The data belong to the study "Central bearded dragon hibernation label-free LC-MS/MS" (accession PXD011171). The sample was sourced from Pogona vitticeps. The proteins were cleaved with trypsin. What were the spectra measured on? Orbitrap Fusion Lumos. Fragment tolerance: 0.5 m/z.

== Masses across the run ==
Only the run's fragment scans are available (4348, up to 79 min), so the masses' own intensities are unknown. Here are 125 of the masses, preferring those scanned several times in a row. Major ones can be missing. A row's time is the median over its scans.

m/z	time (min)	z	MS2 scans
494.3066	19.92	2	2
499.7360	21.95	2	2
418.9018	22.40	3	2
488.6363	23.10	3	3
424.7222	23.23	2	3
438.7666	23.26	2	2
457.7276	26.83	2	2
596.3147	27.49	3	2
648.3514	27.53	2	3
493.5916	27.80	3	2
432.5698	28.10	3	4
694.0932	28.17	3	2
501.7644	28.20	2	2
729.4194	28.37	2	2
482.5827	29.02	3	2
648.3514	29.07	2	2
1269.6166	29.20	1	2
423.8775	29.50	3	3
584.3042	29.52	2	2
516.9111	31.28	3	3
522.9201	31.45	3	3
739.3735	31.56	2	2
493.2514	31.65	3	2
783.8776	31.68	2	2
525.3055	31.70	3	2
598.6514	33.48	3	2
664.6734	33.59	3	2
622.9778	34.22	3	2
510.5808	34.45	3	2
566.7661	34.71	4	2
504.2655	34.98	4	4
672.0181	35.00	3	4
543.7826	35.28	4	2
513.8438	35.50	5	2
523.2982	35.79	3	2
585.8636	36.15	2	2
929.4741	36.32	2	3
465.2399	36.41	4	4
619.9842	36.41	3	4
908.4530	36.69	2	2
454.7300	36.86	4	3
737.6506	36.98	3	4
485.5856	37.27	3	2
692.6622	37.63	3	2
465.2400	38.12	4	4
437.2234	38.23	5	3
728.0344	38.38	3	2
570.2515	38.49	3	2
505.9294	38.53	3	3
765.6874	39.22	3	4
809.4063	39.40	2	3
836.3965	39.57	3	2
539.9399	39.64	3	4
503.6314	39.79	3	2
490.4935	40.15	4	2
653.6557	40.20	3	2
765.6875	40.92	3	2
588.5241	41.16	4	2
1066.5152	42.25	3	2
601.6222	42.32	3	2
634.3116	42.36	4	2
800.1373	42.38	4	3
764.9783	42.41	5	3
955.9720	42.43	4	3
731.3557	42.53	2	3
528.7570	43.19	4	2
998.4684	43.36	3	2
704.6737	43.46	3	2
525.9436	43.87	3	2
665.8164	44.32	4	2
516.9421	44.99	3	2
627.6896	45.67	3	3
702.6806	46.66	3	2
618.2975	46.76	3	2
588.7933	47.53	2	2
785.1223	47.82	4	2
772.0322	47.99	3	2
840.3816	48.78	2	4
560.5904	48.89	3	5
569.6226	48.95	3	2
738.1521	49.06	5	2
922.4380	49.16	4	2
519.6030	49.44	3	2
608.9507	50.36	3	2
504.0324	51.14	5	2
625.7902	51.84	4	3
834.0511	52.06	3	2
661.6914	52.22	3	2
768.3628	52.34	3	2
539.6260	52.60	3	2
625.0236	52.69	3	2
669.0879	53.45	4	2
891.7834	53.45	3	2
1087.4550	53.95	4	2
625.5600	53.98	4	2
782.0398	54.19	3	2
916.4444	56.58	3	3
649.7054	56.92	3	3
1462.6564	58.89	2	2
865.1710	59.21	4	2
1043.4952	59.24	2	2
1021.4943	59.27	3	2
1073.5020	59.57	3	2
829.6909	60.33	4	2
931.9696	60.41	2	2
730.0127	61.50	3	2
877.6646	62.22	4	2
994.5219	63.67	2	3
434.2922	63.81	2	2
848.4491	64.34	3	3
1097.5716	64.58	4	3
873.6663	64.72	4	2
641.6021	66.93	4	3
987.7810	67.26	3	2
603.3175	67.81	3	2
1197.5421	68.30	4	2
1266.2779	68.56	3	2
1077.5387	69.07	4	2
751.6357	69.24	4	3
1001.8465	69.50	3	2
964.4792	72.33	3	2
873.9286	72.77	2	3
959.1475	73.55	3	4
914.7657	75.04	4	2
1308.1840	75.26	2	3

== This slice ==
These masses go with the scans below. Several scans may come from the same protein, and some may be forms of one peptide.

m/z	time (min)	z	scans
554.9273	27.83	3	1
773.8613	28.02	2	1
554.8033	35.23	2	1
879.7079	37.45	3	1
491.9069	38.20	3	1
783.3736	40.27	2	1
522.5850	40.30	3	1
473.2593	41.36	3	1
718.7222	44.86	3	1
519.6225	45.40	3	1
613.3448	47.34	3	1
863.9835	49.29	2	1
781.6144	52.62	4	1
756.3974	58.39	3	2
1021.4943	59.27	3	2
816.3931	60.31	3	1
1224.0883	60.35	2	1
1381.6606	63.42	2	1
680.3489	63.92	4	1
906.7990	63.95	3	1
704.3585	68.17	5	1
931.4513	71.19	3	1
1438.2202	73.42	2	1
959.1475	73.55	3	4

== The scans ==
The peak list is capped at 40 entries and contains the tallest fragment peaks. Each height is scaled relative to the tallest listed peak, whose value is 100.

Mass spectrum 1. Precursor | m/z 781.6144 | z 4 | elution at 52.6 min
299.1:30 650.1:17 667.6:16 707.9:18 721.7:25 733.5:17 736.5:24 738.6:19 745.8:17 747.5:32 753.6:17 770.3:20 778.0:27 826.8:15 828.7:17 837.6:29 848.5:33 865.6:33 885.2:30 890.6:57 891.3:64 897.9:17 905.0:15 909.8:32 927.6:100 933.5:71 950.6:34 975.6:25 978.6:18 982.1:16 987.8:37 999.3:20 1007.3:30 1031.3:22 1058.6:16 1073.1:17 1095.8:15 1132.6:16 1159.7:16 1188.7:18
Ions assigned: {"y5": 747.5, "y6": 848.5, "y9": 1132.6, "y16++": 909.8, "y18++": 1031.3, "y19++": 1095.8, "y24+++": 890.6, "y25+++": 933.5, "b20-H2O++": 1073.1, "a2": 299.1, "y12++ or b20+++": 721.7}
Candidates:
1) YYQGGTYTEKDAAPHGHDNGITWVTWR 90%

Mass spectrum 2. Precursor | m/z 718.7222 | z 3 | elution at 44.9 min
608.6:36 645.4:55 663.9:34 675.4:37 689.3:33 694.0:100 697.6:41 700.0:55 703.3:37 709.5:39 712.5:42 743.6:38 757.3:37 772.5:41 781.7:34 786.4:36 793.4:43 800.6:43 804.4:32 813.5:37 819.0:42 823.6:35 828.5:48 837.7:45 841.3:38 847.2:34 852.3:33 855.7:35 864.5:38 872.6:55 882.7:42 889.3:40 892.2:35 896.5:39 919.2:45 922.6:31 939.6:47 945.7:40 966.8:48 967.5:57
Ions assigned: {"y7": 781.7, "y9": 939.6, "b6": 645.4, "b8": 872.6, "b11++": 608.6, "b15++": 813.5}
Candidates:
1) C[Carbamidomethyl]RSAGIKVIMVTGDHPITAK 90%

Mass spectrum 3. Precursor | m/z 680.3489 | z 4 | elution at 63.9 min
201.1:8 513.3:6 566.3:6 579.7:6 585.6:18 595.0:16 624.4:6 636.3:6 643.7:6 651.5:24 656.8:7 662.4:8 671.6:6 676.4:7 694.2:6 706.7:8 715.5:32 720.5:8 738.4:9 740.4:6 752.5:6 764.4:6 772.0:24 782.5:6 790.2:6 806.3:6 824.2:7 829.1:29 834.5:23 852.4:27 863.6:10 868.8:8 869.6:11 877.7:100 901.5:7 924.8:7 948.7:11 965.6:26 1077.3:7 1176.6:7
Ions assigned: {"y6": 782.5, "y8++": 513.3, "y9++": 595.0, "y10++": 651.5, "y11++": 715.5, "y12++": 772.0, "y13++": 829.1, "y14++": 877.7, "y14+++": 585.6, "y18++": 1077.3, "b5": 566.3, "b7": 738.4, "b8": 852.4, "b9": 965.6, "b11": 1176.6, "y11-H2O++": 706.7, "b7-H2O": 720.5, "b8-H2O": 834.5, "b12-H2O++": 636.3, "a2": 201.1}
Candidates:
1) DILSHATNLPNIQLYWGSYNSRR 99%

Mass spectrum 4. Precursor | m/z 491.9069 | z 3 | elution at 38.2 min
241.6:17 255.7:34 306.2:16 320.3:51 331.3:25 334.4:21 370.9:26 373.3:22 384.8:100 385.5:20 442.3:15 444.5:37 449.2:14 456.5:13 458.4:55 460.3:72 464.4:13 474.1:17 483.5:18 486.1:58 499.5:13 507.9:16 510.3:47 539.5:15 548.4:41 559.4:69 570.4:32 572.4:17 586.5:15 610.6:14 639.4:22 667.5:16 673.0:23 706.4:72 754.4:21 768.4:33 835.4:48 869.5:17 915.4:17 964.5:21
Ions assigned: {"y3": 331.3, "y4": 460.3, "y5": 559.4, "y6": 706.4, "y7": 835.4, "y8": 964.5, "b3": 373.3, "b4": 510.3, "b4++": 255.7, "b5": 639.4, "b5++": 320.3, "b6": 768.4, "b6++": 384.8, "b7": 915.4, "b7++": 458.4, "b8++": 507.9, "b9++": 572.4, "y4-H2O": 442.3, "b7-H2O++": 449.2, "precursor-H2O+++": 486.1}
Candidates:
1) RSEHEEFVEVGR 99%

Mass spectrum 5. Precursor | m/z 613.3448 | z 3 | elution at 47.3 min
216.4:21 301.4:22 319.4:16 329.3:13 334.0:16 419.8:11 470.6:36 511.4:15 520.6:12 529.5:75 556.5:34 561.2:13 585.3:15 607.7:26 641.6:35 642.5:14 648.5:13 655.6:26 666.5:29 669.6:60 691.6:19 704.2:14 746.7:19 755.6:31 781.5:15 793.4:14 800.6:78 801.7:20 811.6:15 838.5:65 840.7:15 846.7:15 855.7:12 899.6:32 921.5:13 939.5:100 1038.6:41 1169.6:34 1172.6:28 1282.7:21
Relative to scan 2, this peptide measures about 316.13 Da lighter. Shared peaks include scan 2's y7 and y9. Shifted by that mass, divided by the ion's charge: that scan's b6 to 329.3 (b4 here), b8 to 556.5 (b6 here), b15++ to 655.6 (b13++ here).
Ions assigned: {"y3": 319.4, "y6": 666.5, "y6++": 334.0, "y7": 781.5, "y8": 838.5, "y8++": 419.8, "y9": 939.5, "y9++": 470.6, "y10": 1038.6, "y11": 1169.6, "y11++": 585.3, "y12": 1282.7, "y13++": 691.6, "y14++": 755.6, "y16++": 840.7, "b3": 216.4, "b4": 329.3, "b6": 556.5, "b7": 669.6, "b8": 800.6, "b9": 899.6, "b12": 1172.6, "b13++": 655.6, "b14++": 704.2, "b17++": 846.7, "y6-H2O": 648.5, "y14-H2O++": 746.7, "y3-H2O or a4": 301.4, "y5-H2O or y10-NH3++": 511.4, "y5 or b11++": 529.5, "precursor-H2O+++": 607.7, "b8 iso1": 801.7}
Candidates:
1) SAGIKVIMVTGDHPITAK 99%

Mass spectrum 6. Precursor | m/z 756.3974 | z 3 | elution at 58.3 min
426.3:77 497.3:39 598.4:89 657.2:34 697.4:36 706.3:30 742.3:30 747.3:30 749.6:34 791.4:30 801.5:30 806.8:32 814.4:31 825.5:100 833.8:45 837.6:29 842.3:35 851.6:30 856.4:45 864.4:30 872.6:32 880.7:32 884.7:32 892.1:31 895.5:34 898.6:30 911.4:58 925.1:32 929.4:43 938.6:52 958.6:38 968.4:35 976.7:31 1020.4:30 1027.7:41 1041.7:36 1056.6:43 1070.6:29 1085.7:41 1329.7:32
Ions assigned: {"y4": 426.3, "y5": 497.3, "y6": 598.4, "y7": 697.4, "y9": 825.5, "y10": 938.6, "y11": 1085.7, "y17++": 842.3, "y20++": 976.7, "y21++": 1020.4, "b13": 1329.7}
Candidates:
1) NNSGPDSKPVVSFIAGVTAPPGR 90%

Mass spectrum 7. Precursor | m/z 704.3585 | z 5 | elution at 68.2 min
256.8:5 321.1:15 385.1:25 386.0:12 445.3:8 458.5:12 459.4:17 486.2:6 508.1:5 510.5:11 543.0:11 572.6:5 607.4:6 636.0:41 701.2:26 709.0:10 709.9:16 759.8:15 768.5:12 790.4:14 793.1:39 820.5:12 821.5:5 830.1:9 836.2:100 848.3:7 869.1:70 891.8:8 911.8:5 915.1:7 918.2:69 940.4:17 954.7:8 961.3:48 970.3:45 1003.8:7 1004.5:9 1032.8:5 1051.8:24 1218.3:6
Relative to scan 4, the neutral mass is about 2044.06 Da heavier. Shared peaks include scan 4's b4, b6, b6++, b7++, b8++ and b9++.
Ions assigned: {"y8++": 486.2, "y12++": 709.0, "y13++": 790.4, "y14++": 848.3, "y15++": 891.8, "y16++": 940.4, "y20+++": 759.8, "y26+++": 1003.8, "b4": 510.5, "b6": 768.5, "b6++": 385.1, "b7++": 458.5, "b8++": 508.1, "b9++": 572.6, "b14++": 820.5, "b15++": 869.1, "b17++": 970.3, "b18++": 1051.8, "b21++": 1218.3, "precursor-H2O^5": 701.2}
Candidates:
1) RSEHEEFVEVGRLAPSDYFGEIALLMNRPR 90%

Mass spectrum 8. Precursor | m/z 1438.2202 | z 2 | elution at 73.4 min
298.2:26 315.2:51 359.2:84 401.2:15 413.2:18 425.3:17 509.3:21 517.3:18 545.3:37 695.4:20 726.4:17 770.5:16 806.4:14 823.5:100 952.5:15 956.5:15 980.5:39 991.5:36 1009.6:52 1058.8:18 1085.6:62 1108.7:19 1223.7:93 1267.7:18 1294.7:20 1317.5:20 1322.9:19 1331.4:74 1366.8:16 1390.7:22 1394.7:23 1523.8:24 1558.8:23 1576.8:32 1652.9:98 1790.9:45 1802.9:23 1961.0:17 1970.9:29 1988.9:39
Ions assigned: {"y3": 401.2, "y10": 1223.7, "y15": 1790.9, "b3": 359.2, "b4": 545.3, "b6": 770.5, "b7": 956.5, "b8": 1085.6, "b11": 1394.7, "b12": 1523.8, "b13": 1652.9, "b21++": 1331.4, "y9-H2O": 1108.7, "a4": 517.3, "a10": 1267.7, "a11": 1366.8}
Candidates:
1) MVQWKPWEPLVEEPPADQWKWPV 99%

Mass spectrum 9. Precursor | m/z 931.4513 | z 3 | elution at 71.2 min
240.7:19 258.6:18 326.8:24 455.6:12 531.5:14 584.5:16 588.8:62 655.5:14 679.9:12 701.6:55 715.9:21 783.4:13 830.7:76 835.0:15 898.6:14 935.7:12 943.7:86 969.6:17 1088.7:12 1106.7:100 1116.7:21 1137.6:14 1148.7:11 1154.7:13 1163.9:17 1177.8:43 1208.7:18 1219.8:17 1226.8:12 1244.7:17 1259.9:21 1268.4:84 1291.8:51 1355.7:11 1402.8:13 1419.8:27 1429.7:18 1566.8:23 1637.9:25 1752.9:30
Ions assigned: {"y5": 531.5, "y7": 701.6, "y8": 830.7, "y9": 943.7, "y10": 1106.7, "y11": 1177.8, "y12": 1291.8, "y13": 1419.8, "y14": 1566.8, "y15": 1637.9, "y16": 1752.9, "y22++": 1219.8, "y23++": 1268.4, "b11": 1226.8, "y10-H2O": 1088.7, "y13-NH3": 1402.8, "b10-H2O": 1137.6, "b11-H2O": 1208.7, "b12-H2O": 1355.7, "b15-H2O++": 835.0}
Candidates:
1) EQPLDEEAKDAFQNAYLELGGLGER 99%

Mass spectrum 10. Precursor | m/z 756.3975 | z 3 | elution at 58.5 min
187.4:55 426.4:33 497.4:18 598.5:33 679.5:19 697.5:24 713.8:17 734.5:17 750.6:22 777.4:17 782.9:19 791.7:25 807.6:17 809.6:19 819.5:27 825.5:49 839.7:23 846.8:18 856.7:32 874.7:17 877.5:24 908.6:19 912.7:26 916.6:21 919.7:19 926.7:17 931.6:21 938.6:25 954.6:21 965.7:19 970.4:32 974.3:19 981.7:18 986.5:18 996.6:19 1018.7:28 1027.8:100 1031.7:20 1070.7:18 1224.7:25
Same precursor as scan 6 and at about the same time. The peaks in common include scan 6's y4, y5, y6, y7, y9 and y10.
Ions assigned: {"y4": 426.4, "y5": 497.4, "y6": 598.5, "y7": 697.5, "y9": 825.5, "y10": 938.6, "y15++": 734.5, "b4++": 187.4, "b10": 996.6, "b20++": 970.4, "b21++": 1018.7, "y7-H2O": 679.5, "y9-H2O": 807.6, "b19-H2O++": 912.7, "precursor-H2O+++": 750.6}
Candidates:
1) NNSGPDSKPVVSFIAGVTAPPGR 90%

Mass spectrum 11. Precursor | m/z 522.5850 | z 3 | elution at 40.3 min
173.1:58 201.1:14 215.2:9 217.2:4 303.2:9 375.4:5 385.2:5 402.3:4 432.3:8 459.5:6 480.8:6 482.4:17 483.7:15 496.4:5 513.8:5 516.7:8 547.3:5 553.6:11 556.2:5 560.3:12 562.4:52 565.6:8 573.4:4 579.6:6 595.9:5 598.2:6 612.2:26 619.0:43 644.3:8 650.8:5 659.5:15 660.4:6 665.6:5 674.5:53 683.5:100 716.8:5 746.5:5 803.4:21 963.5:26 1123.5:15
Ions assigned: {"y2": 303.2, "y3": 432.3, "y4": 560.3, "y5": 659.5, "y6": 746.5, "y7": 803.4, "y8": 963.5, "y8++": 482.4, "y9": 1123.5, "y9++": 562.4, "y10++": 619.0, "y11++": 683.5, "b2": 201.1, "y11-H2O++": 674.5, "a2": 173.1, "y9-H2O++ or y9-NH3++": 553.6, "precursor-H2O+++": 516.7, "y5 iso1": 660.4}
Candidates:
1) SIELC[Carbamidomethyl]C[Carbamidomethyl]GSVKEQR 99%

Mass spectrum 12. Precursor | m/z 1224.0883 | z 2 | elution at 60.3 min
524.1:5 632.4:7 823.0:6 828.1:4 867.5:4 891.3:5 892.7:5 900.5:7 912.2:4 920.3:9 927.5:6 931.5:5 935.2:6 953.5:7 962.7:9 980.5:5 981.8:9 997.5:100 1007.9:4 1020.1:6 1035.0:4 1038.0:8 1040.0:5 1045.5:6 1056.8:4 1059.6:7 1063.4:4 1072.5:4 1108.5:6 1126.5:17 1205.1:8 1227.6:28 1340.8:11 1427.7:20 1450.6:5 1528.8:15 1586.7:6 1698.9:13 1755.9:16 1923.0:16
Ions assigned: {"y6": 632.4, "y9": 900.5, "y10": 997.5, "y11": 1126.5, "y12": 1227.6, "y13": 1340.8, "y14": 1427.7, "y15": 1528.8, "y17": 1698.9, "y18": 1755.9, "y20++": 962.7, "b4": 524.1, "b14": 1450.6, "y10-NH3": 980.5, "y11-H2O": 1108.5, "y20-H2O++": 953.5, "a9": 891.3}
Candidates:
1) FSC[Carbamidomethyl]EPAGGLTSLTEPPNGPGFGVR 90%

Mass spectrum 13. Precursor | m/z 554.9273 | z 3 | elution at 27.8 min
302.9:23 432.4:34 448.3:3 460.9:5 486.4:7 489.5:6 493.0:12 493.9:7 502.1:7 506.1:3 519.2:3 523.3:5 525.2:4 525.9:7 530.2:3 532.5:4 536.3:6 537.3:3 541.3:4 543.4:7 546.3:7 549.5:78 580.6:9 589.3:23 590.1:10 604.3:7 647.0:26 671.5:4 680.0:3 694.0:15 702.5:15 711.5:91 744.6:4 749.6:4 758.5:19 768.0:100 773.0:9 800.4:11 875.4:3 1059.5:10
Ions assigned: {"y5": 604.3, "y5++": 302.9, "y8++": 432.4, "y10++": 525.2, "y11++": 589.3, "y12++": 647.0, "y13++": 711.5, "y14++": 768.0, "b4": 486.4, "b7": 800.4, "b10": 1059.5, "y11-H2O++ or y11-NH3++": 580.6, "y13-H2O++ or y6-NH3": 702.5}
Candidates:
1) KLEDQADSGDGERSR 99%

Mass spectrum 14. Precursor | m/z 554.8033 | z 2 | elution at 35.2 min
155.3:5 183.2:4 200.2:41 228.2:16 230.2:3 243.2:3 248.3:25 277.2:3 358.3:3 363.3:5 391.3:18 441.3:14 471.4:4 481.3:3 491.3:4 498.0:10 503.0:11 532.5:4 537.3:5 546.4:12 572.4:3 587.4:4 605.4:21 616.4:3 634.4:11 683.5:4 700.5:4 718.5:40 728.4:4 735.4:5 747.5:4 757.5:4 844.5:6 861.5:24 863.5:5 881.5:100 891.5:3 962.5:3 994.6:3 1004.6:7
Ions assigned: {"y2": 248.3, "y4": 491.3, "y5": 605.4, "y6": 718.5, "y7": 881.5, "y7++": 441.3, "y8": 994.6, "y8++": 498.0, "b2": 228.2, "b3": 391.3, "b7": 861.5, "b8": 962.5, "y2-H2O": 230.2, "y5-H2O": 587.4, "y6-H2O": 700.5, "y7-H2O": 863.5, "b6-H2O": 728.4, "b7-NH3": 844.5, "a2": 200.2}
Candidates:
1) NLYINKDTK 99%

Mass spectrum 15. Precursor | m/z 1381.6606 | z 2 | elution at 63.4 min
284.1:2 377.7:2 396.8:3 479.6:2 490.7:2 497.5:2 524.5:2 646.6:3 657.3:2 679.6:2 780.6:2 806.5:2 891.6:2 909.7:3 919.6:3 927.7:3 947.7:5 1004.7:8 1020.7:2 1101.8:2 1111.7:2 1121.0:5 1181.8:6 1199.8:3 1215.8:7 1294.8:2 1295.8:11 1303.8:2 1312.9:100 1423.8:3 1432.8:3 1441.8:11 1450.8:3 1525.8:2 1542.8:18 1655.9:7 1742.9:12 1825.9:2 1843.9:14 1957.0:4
Against scan 12, the neutral mass is about 315.14 Da heavier. The peaks in common include that scan's b14. Shifted by that mass: scan 12's y6 to 947.7 (y9 here), y9 to 1215.8 (y12 here), y10 to 1312.9 (y13 here), y11 to 1441.8 (y14 here), y12 to 1542.8 (y15 here).
Ions assigned: {"y6": 646.6, "y9": 947.7, "y10": 1004.7, "y12": 1215.8, "y13": 1312.9, "y14": 1441.8, "y15": 1542.8, "y16": 1655.9, "y17": 1742.9, "y18": 1843.9, "y19": 1957.0, "b8": 806.5, "b9": 919.6, "b10": 1020.7, "b14": 1450.8, "y13-H2O": 1294.8, "y13-NH3": 1295.8, "y14-H2O": 1423.8, "y15-NH3": 1525.8, "b13-H2O": 1303.8, "b14-H2O": 1432.8, "a9": 891.6}
Candidates:
1) FSC[Carbamidomethyl]EPAGGLTSLTEPPNGPGFGVRSDL 99%

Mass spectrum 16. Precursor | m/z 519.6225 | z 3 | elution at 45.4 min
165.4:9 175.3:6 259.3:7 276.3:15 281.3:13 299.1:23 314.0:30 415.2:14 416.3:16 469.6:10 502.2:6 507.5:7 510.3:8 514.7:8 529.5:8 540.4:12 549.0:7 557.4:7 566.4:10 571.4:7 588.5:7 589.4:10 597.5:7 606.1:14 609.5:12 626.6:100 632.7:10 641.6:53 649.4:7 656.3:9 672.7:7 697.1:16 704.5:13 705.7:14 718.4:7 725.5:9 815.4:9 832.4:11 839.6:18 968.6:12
Ions assigned: {"y1": 175.3, "y3": 416.3, "y4": 529.5, "y5": 626.6, "y5++": 314.0, "y6": 725.5, "y7": 839.6, "y8": 968.6, "y9++": 549.0, "y10++": 606.1, "y11++": 641.6, "y12++": 705.7, "b2": 276.3, "b5": 589.4, "b6": 718.4, "b7": 832.4, "b9++": 514.7, "y5-NH3": 609.5, "b2-NH3": 259.3, "b7-NH3": 815.4}
Candidates:
1) FQANQENVPILKR 99%

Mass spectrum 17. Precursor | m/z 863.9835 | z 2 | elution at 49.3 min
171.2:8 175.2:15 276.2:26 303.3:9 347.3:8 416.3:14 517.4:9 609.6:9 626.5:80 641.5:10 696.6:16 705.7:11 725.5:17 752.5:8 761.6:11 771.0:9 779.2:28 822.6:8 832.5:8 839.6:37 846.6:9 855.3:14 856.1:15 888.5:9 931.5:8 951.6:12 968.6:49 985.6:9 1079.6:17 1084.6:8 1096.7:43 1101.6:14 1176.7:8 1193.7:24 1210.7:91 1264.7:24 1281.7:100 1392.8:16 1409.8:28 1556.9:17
Against scan 16, this peptide measures about 170.11 Da heavier. Shared peaks include scan 16's y1, y3, y5, y6, y7, y8, y11++ and y12++. Moved by the same mass: that scan's b6 to 888.5 (b8 here).
Ions assigned: {"y1": 175.2, "y2": 303.3, "y3": 416.3, "y5": 626.5, "y6": 725.5, "y7": 839.6, "y8": 968.6, "y9": 1096.7, "y10": 1210.7, "y11": 1281.7, "y11++": 641.5, "y12": 1409.8, "y12++": 705.7, "y13": 1556.9, "y13++": 779.2, "b2": 171.2, "b5": 517.4, "b8": 888.5, "b10": 1101.6, "y7-NH3": 822.6, "y8-NH3": 951.6, "y9-NH3": 1079.6, "y10-NH3": 1193.7, "y11-NH3": 1264.7, "y12-NH3": 1392.8, "y12-H2O++": 696.6, "b9-NH3": 985.6, "b10-NH3": 1084.6, "precursor-H2O++": 855.3}
Candidates:
1) AVFQANQENVPILKR 99%

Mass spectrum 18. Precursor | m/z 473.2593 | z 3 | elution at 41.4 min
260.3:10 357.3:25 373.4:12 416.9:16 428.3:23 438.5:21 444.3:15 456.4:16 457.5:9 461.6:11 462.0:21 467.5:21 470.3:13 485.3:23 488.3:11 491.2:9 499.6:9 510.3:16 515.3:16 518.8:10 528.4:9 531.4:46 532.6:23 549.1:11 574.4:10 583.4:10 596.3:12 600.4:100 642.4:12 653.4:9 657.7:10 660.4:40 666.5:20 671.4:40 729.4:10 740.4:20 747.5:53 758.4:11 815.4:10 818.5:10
Ions assigned: {"y2": 260.3, "y3": 373.4, "y4": 444.3, "y5": 531.4, "y6": 660.4, "y7": 747.5, "y8": 818.5, "b3": 357.3, "b4": 428.3, "b5": 485.3, "b6": 600.4, "b7": 671.4, "b8": 758.4, "y6-H2O": 642.4, "b7-H2O": 653.4, "b8-H2O": 740.4}
Candidates:
1) RTVAGDASESALLK 99%

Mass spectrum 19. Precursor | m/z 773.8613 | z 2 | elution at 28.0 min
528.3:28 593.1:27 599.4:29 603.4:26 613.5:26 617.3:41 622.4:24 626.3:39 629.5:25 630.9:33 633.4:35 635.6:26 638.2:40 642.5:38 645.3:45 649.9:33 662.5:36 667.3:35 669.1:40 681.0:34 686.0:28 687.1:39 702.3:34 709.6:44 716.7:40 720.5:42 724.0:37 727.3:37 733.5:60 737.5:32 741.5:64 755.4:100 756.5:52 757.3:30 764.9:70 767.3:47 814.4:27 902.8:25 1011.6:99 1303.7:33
Ions assigned: {"y10": 1011.6, "y12": 1303.7, "y13++": 716.7, "b5": 633.4, "precursor-H2O++": 764.9}
Candidates:
1) DKYEPASTNEHGAK 90%

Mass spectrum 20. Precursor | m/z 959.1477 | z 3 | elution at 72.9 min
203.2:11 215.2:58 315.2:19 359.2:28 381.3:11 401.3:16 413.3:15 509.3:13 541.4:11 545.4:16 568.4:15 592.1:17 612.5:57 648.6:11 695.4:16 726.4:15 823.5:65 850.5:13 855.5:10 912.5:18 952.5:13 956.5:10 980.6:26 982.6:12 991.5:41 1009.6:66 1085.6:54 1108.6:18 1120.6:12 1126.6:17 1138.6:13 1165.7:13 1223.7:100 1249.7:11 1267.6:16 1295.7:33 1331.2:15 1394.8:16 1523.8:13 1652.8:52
Same neutral mass as scan 8, at another charge and at about the same time. Recurring here: that scan's b7, b8, b11, b12, b13, b21++, y3 and y10.
Ions assigned: {"y2": 215.2, "y3": 401.3, "y9": 1126.6, "y10": 1223.7, "y10++": 612.5, "b3": 359.2, "b4": 545.4, "b7": 956.5, "b8": 1085.6, "b9++": 592.1, "b10": 1295.7, "b10++": 648.6, "b11": 1394.8, "b12": 1523.8, "b13": 1652.8, "b21++": 1331.2, "y9-H2O": 1108.6, "a2": 203.2, "a10": 1267.6}
Candidates:
1) MVQWKPWEPLVEEPPADQWKWPV 99%

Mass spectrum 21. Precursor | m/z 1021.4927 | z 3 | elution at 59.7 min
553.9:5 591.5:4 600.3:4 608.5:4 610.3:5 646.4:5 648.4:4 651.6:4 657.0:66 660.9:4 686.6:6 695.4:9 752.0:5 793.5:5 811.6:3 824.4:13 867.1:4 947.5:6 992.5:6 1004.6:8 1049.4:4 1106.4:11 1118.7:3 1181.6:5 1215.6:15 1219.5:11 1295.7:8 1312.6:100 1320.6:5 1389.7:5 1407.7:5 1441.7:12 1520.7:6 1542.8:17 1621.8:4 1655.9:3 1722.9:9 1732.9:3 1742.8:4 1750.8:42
Compared with scan 15, the neutral mass is about 300.15 Da heavier. Shared peaks include scan 15's y9, y10, y12, y13, y14, y15, y16 and y17. Shifted by that mass: scan 15's b8 to 1106.4 (b11 here), b9 to 1219.5 (b12 here), b10 to 1320.6 (b13 here), b14 to 1750.8 (b17 here).
Ions assigned: {"y6": 646.4, "y7": 793.5, "y9": 947.5, "y10": 1004.6, "y11": 1118.7, "y12": 1215.6, "y12++": 608.5, "y13": 1312.6, "y13++": 657.0, "y14": 1441.7, "y15": 1542.8, "y16": 1655.9, "y17": 1742.8, "b6": 695.4, "b7": 824.4, "b9": 992.5, "b10": 1049.4, "b11": 1106.4, "b11++": 553.9, "b12": 1219.5, "b12++": 610.3, "b13": 1320.6, "b13++": 660.9, "b14": 1407.7, "b15": 1520.7, "b16": 1621.8, "b16++": 811.6, "b17": 1750.8, "y13-NH3": 1295.7, "b14-H2O": 1389.7, "b15-H2O++": 752.0, "b17-H2O": 1732.9, "b17-H2O++": 867.1, "a17": 1722.9}
Candidates:
1) SGRFSC[Carbamidomethyl]EPAGGLTSLTEPPNGPGFGVRSDL 99%

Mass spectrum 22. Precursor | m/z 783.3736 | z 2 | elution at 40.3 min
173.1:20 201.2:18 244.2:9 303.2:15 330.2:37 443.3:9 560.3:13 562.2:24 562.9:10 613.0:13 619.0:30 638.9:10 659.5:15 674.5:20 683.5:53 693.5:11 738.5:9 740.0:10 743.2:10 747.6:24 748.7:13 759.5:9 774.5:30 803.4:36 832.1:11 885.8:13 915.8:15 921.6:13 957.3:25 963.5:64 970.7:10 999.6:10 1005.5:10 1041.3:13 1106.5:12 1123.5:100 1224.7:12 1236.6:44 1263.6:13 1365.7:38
Same neutral mass as scan 11, in a different charge state and at about the same time. Shared peaks include that scan's y4, y5, y7, y8, y9, y9++, y10++ and y11++.
Ions assigned: {"y2": 303.2, "y4": 560.3, "y5": 659.5, "y7": 803.4, "y8": 963.5, "y9": 1123.5, "y9++": 562.2, "y10": 1236.6, "y10++": 619.0, "y11": 1365.7, "y11++": 683.5, "y12++": 740.0, "b2": 201.2, "b3": 330.2, "b4": 443.3, "b11": 1263.6, "y11-H2O++": 674.5, "a2": 173.1, "y9-NH3 or a10": 1106.5, "precursor-H2O++": 774.5}
Candidates:
1) SIELC[Carbamidomethyl]C[Carbamidomethyl]GSVKEQR 99%

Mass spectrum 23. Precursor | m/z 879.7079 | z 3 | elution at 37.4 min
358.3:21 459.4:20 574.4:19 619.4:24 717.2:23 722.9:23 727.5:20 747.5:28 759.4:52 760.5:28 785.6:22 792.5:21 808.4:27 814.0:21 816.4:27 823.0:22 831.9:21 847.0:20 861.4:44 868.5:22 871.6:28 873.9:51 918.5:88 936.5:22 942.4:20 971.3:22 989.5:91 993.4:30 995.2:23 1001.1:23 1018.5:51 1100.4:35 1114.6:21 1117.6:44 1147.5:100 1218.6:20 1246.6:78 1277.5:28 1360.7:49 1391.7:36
Ions assigned: {"y4": 358.3, "y5": 459.4, "y6": 619.4, "y7": 747.5, "y8": 861.4, "y9": 918.5, "y10": 989.5, "y11": 1117.6, "y12": 1277.5, "y13": 1391.7, "y23+++": 847.0, "b6": 759.4, "b9": 1018.5, "b10": 1147.5, "b10++": 574.4, "b11": 1246.6, "b12": 1360.7, "b18-H2O++": 1001.1, "a11": 1218.6, "precursor-H2O+++": 873.9, "b6 iso1": 760.5}
Candidates:
1) VRDC[Carbamidomethyl]IDGSDEVNC[Carbamidomethyl]QAGNQC[Carbamidomethyl]TGPGK 98%

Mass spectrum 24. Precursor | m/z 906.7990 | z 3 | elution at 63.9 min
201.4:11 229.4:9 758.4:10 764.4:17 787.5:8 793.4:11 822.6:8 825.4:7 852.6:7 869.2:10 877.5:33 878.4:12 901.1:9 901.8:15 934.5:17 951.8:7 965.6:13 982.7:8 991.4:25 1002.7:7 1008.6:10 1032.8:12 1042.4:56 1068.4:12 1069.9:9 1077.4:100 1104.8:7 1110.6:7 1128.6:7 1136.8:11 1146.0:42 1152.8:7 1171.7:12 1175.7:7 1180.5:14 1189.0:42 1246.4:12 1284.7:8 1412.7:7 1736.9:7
The same neutral mass as scan 3, in a different charge state and at about the same time. Shared peaks include that scan's b8, b9, y14++ and y18++.
Ions assigned: {"y14++": 877.5, "y16++": 991.4, "y18++": 1077.4, "y19++": 1146.0, "y20+++": 793.4, "b2": 229.4, "b8": 852.6, "b9": 965.6, "y7-NH3": 822.6, "y8-NH3": 1008.6, "y9-NH3": 1171.7, "y10-NH3": 1284.7, "y17-H2O++": 1032.8, "y18-H2O++": 1068.4, "y19-H2O++": 1136.8, "y19-H2O+++": 758.4, "y20-H2O++": 1180.5, "a2": 201.4, "y9 or y20++": 1189.0, "precursor-H2O+++": 901.1}
Candidates:
1) DILSHATNLPNIQLYWGSYNSRR 90%

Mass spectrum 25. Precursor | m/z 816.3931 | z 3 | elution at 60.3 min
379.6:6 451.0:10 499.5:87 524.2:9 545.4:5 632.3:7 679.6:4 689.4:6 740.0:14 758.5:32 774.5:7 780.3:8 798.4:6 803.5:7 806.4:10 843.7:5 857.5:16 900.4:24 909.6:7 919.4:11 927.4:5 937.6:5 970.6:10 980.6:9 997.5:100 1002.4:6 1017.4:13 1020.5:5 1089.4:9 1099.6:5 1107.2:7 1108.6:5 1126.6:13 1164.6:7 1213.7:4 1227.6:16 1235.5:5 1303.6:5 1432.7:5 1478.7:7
Same neutral mass as scan 12, in a different charge state and at about the same time. Shared peaks include scan 12's b4, y6, y9, y10, y11 and y12.
Ions assigned: {"y6": 632.3, "y7": 689.4, "y8": 803.5, "y9": 900.4, "y9++": 451.0, "y10": 997.5, "y10++": 499.5, "y11": 1126.6, "y12": 1227.6, "y22++": 1107.2, "b4": 524.2, "b8": 806.4, "b9": 919.4, "b10": 1020.5, "b15++": 774.5, "y10-NH3": 980.6, "y11-H2O": 1108.6, "b10-H2O": 1002.4, "b11-H2O": 1089.4, "b13-H2O": 1303.6, "b14-H2O": 1432.7}
Candidates:
1) FSC[Carbamidomethyl]EPAGGLTSLTEPPNGPGFGVR 99%

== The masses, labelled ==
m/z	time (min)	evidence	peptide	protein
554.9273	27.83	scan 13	KLEDQADSGDGERSR	KANK2
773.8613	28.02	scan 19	DKYEPASTNEHGAK	ATP1A1
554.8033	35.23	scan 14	NLYINKDTK	SUCLG1
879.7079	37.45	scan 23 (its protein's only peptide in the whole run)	VRDC[Carbamidomethyl]IDGSDEVNC[Carbamidomethyl]QAGNQC[Carbamidomethyl]TGPGK	VLDLR (rests on one peptide)
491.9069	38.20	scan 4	RSEHEEFVEVGR	PRKAR1A
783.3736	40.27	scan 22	SIELC[Carbamidomethyl]C[Carbamidomethyl]GSVKEQR	ATP1A1
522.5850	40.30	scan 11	SIELC[Carbamidomethyl]C[Carbamidomethyl]GSVKEQR	ATP1A1
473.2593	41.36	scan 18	RTVAGDASESALLK	ATP1A1
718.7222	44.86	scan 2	C[Carbamidomethyl]RSAGIKVIMVTGDHPITAK	ATP1A1
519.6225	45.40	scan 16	FQANQENVPILKR	ATP1A1
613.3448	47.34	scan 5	SAGIKVIMVTGDHPITAK	ATP1A1
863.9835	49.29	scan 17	AVFQANQENVPILKR	ATP1A1
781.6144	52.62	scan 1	YYQGGTYTEKDAAPHGHDNGITWVTWR	FGG
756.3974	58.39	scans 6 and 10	NNSGPDSKPVVSFIAGVTAPPGR	SUCLG1
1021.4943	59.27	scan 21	SGRFSC[Carbamidomethyl]EPAGGLTSLTEPPNGPGFGVRSDL	NDUFV2
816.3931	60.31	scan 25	FSC[Carbamidomethyl]EPAGGLTSLTEPPNGPGFGVR	NDUFV2
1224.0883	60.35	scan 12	FSC[Carbamidomethyl]EPAGGLTSLTEPPNGPGFGVR	NDUFV2
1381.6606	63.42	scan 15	FSC[Carbamidomethyl]EPAGGLTSLTEPPNGPGFGVRSDL	NDUFV2
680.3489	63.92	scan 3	DILSHATNLPNIQLYWGSYNSRR	NDRG2
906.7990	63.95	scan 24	DILSHATNLPNIQLYWGSYNSRR	NDRG2
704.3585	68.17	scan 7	RSEHEEFVEVGRLAPSDYFGEIALLMNRPR	PRKAR1A
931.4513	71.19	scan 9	EQPLDEEAKDAFQNAYLELGGLGER	ATP1A1
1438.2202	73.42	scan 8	MVQWKPWEPLVEEPPADQWKWPV	NDUFA5
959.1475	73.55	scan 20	MVQWKPWEPLVEEPPADQWKWPV	NDUFA5

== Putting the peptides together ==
- Scans 2, 5, 9, 11, 16, 17, 18, 19 and 22: 8 peptides of Sodium/potassium-transporting ATPase subunit alpha (ATP1A1, A0ABM5FQV5). These scans cover residues 8-21, 430-470, 526-550 and 605-624 of its 1022 residues.
- Scans 4 and 7: 2 peptides of cAMP-dependent protein kinase type I-alpha regulatory subunit (PRKAR1A, A0A6J0TL67). These scans cover residues 307-336 of its 382 residues.
- Scans 6, 10 and 14: 2 peptides of Succinate--CoA ligase [ADP/GDP-forming] subunit alpha, mitochondrial (SUCLG1, A0A6J0VF83). These scans cover residues 32-40 and 256-278 of its 329 residues.
- Scans 12, 15, 21 and 25: 3 peptides of NADH dehydrogenase [ubiquinone] flavoprotein 2, mitochondrial (NDUFV2, A0A6J0TPX2). These scans cover residues 216-245 of its 245 residues.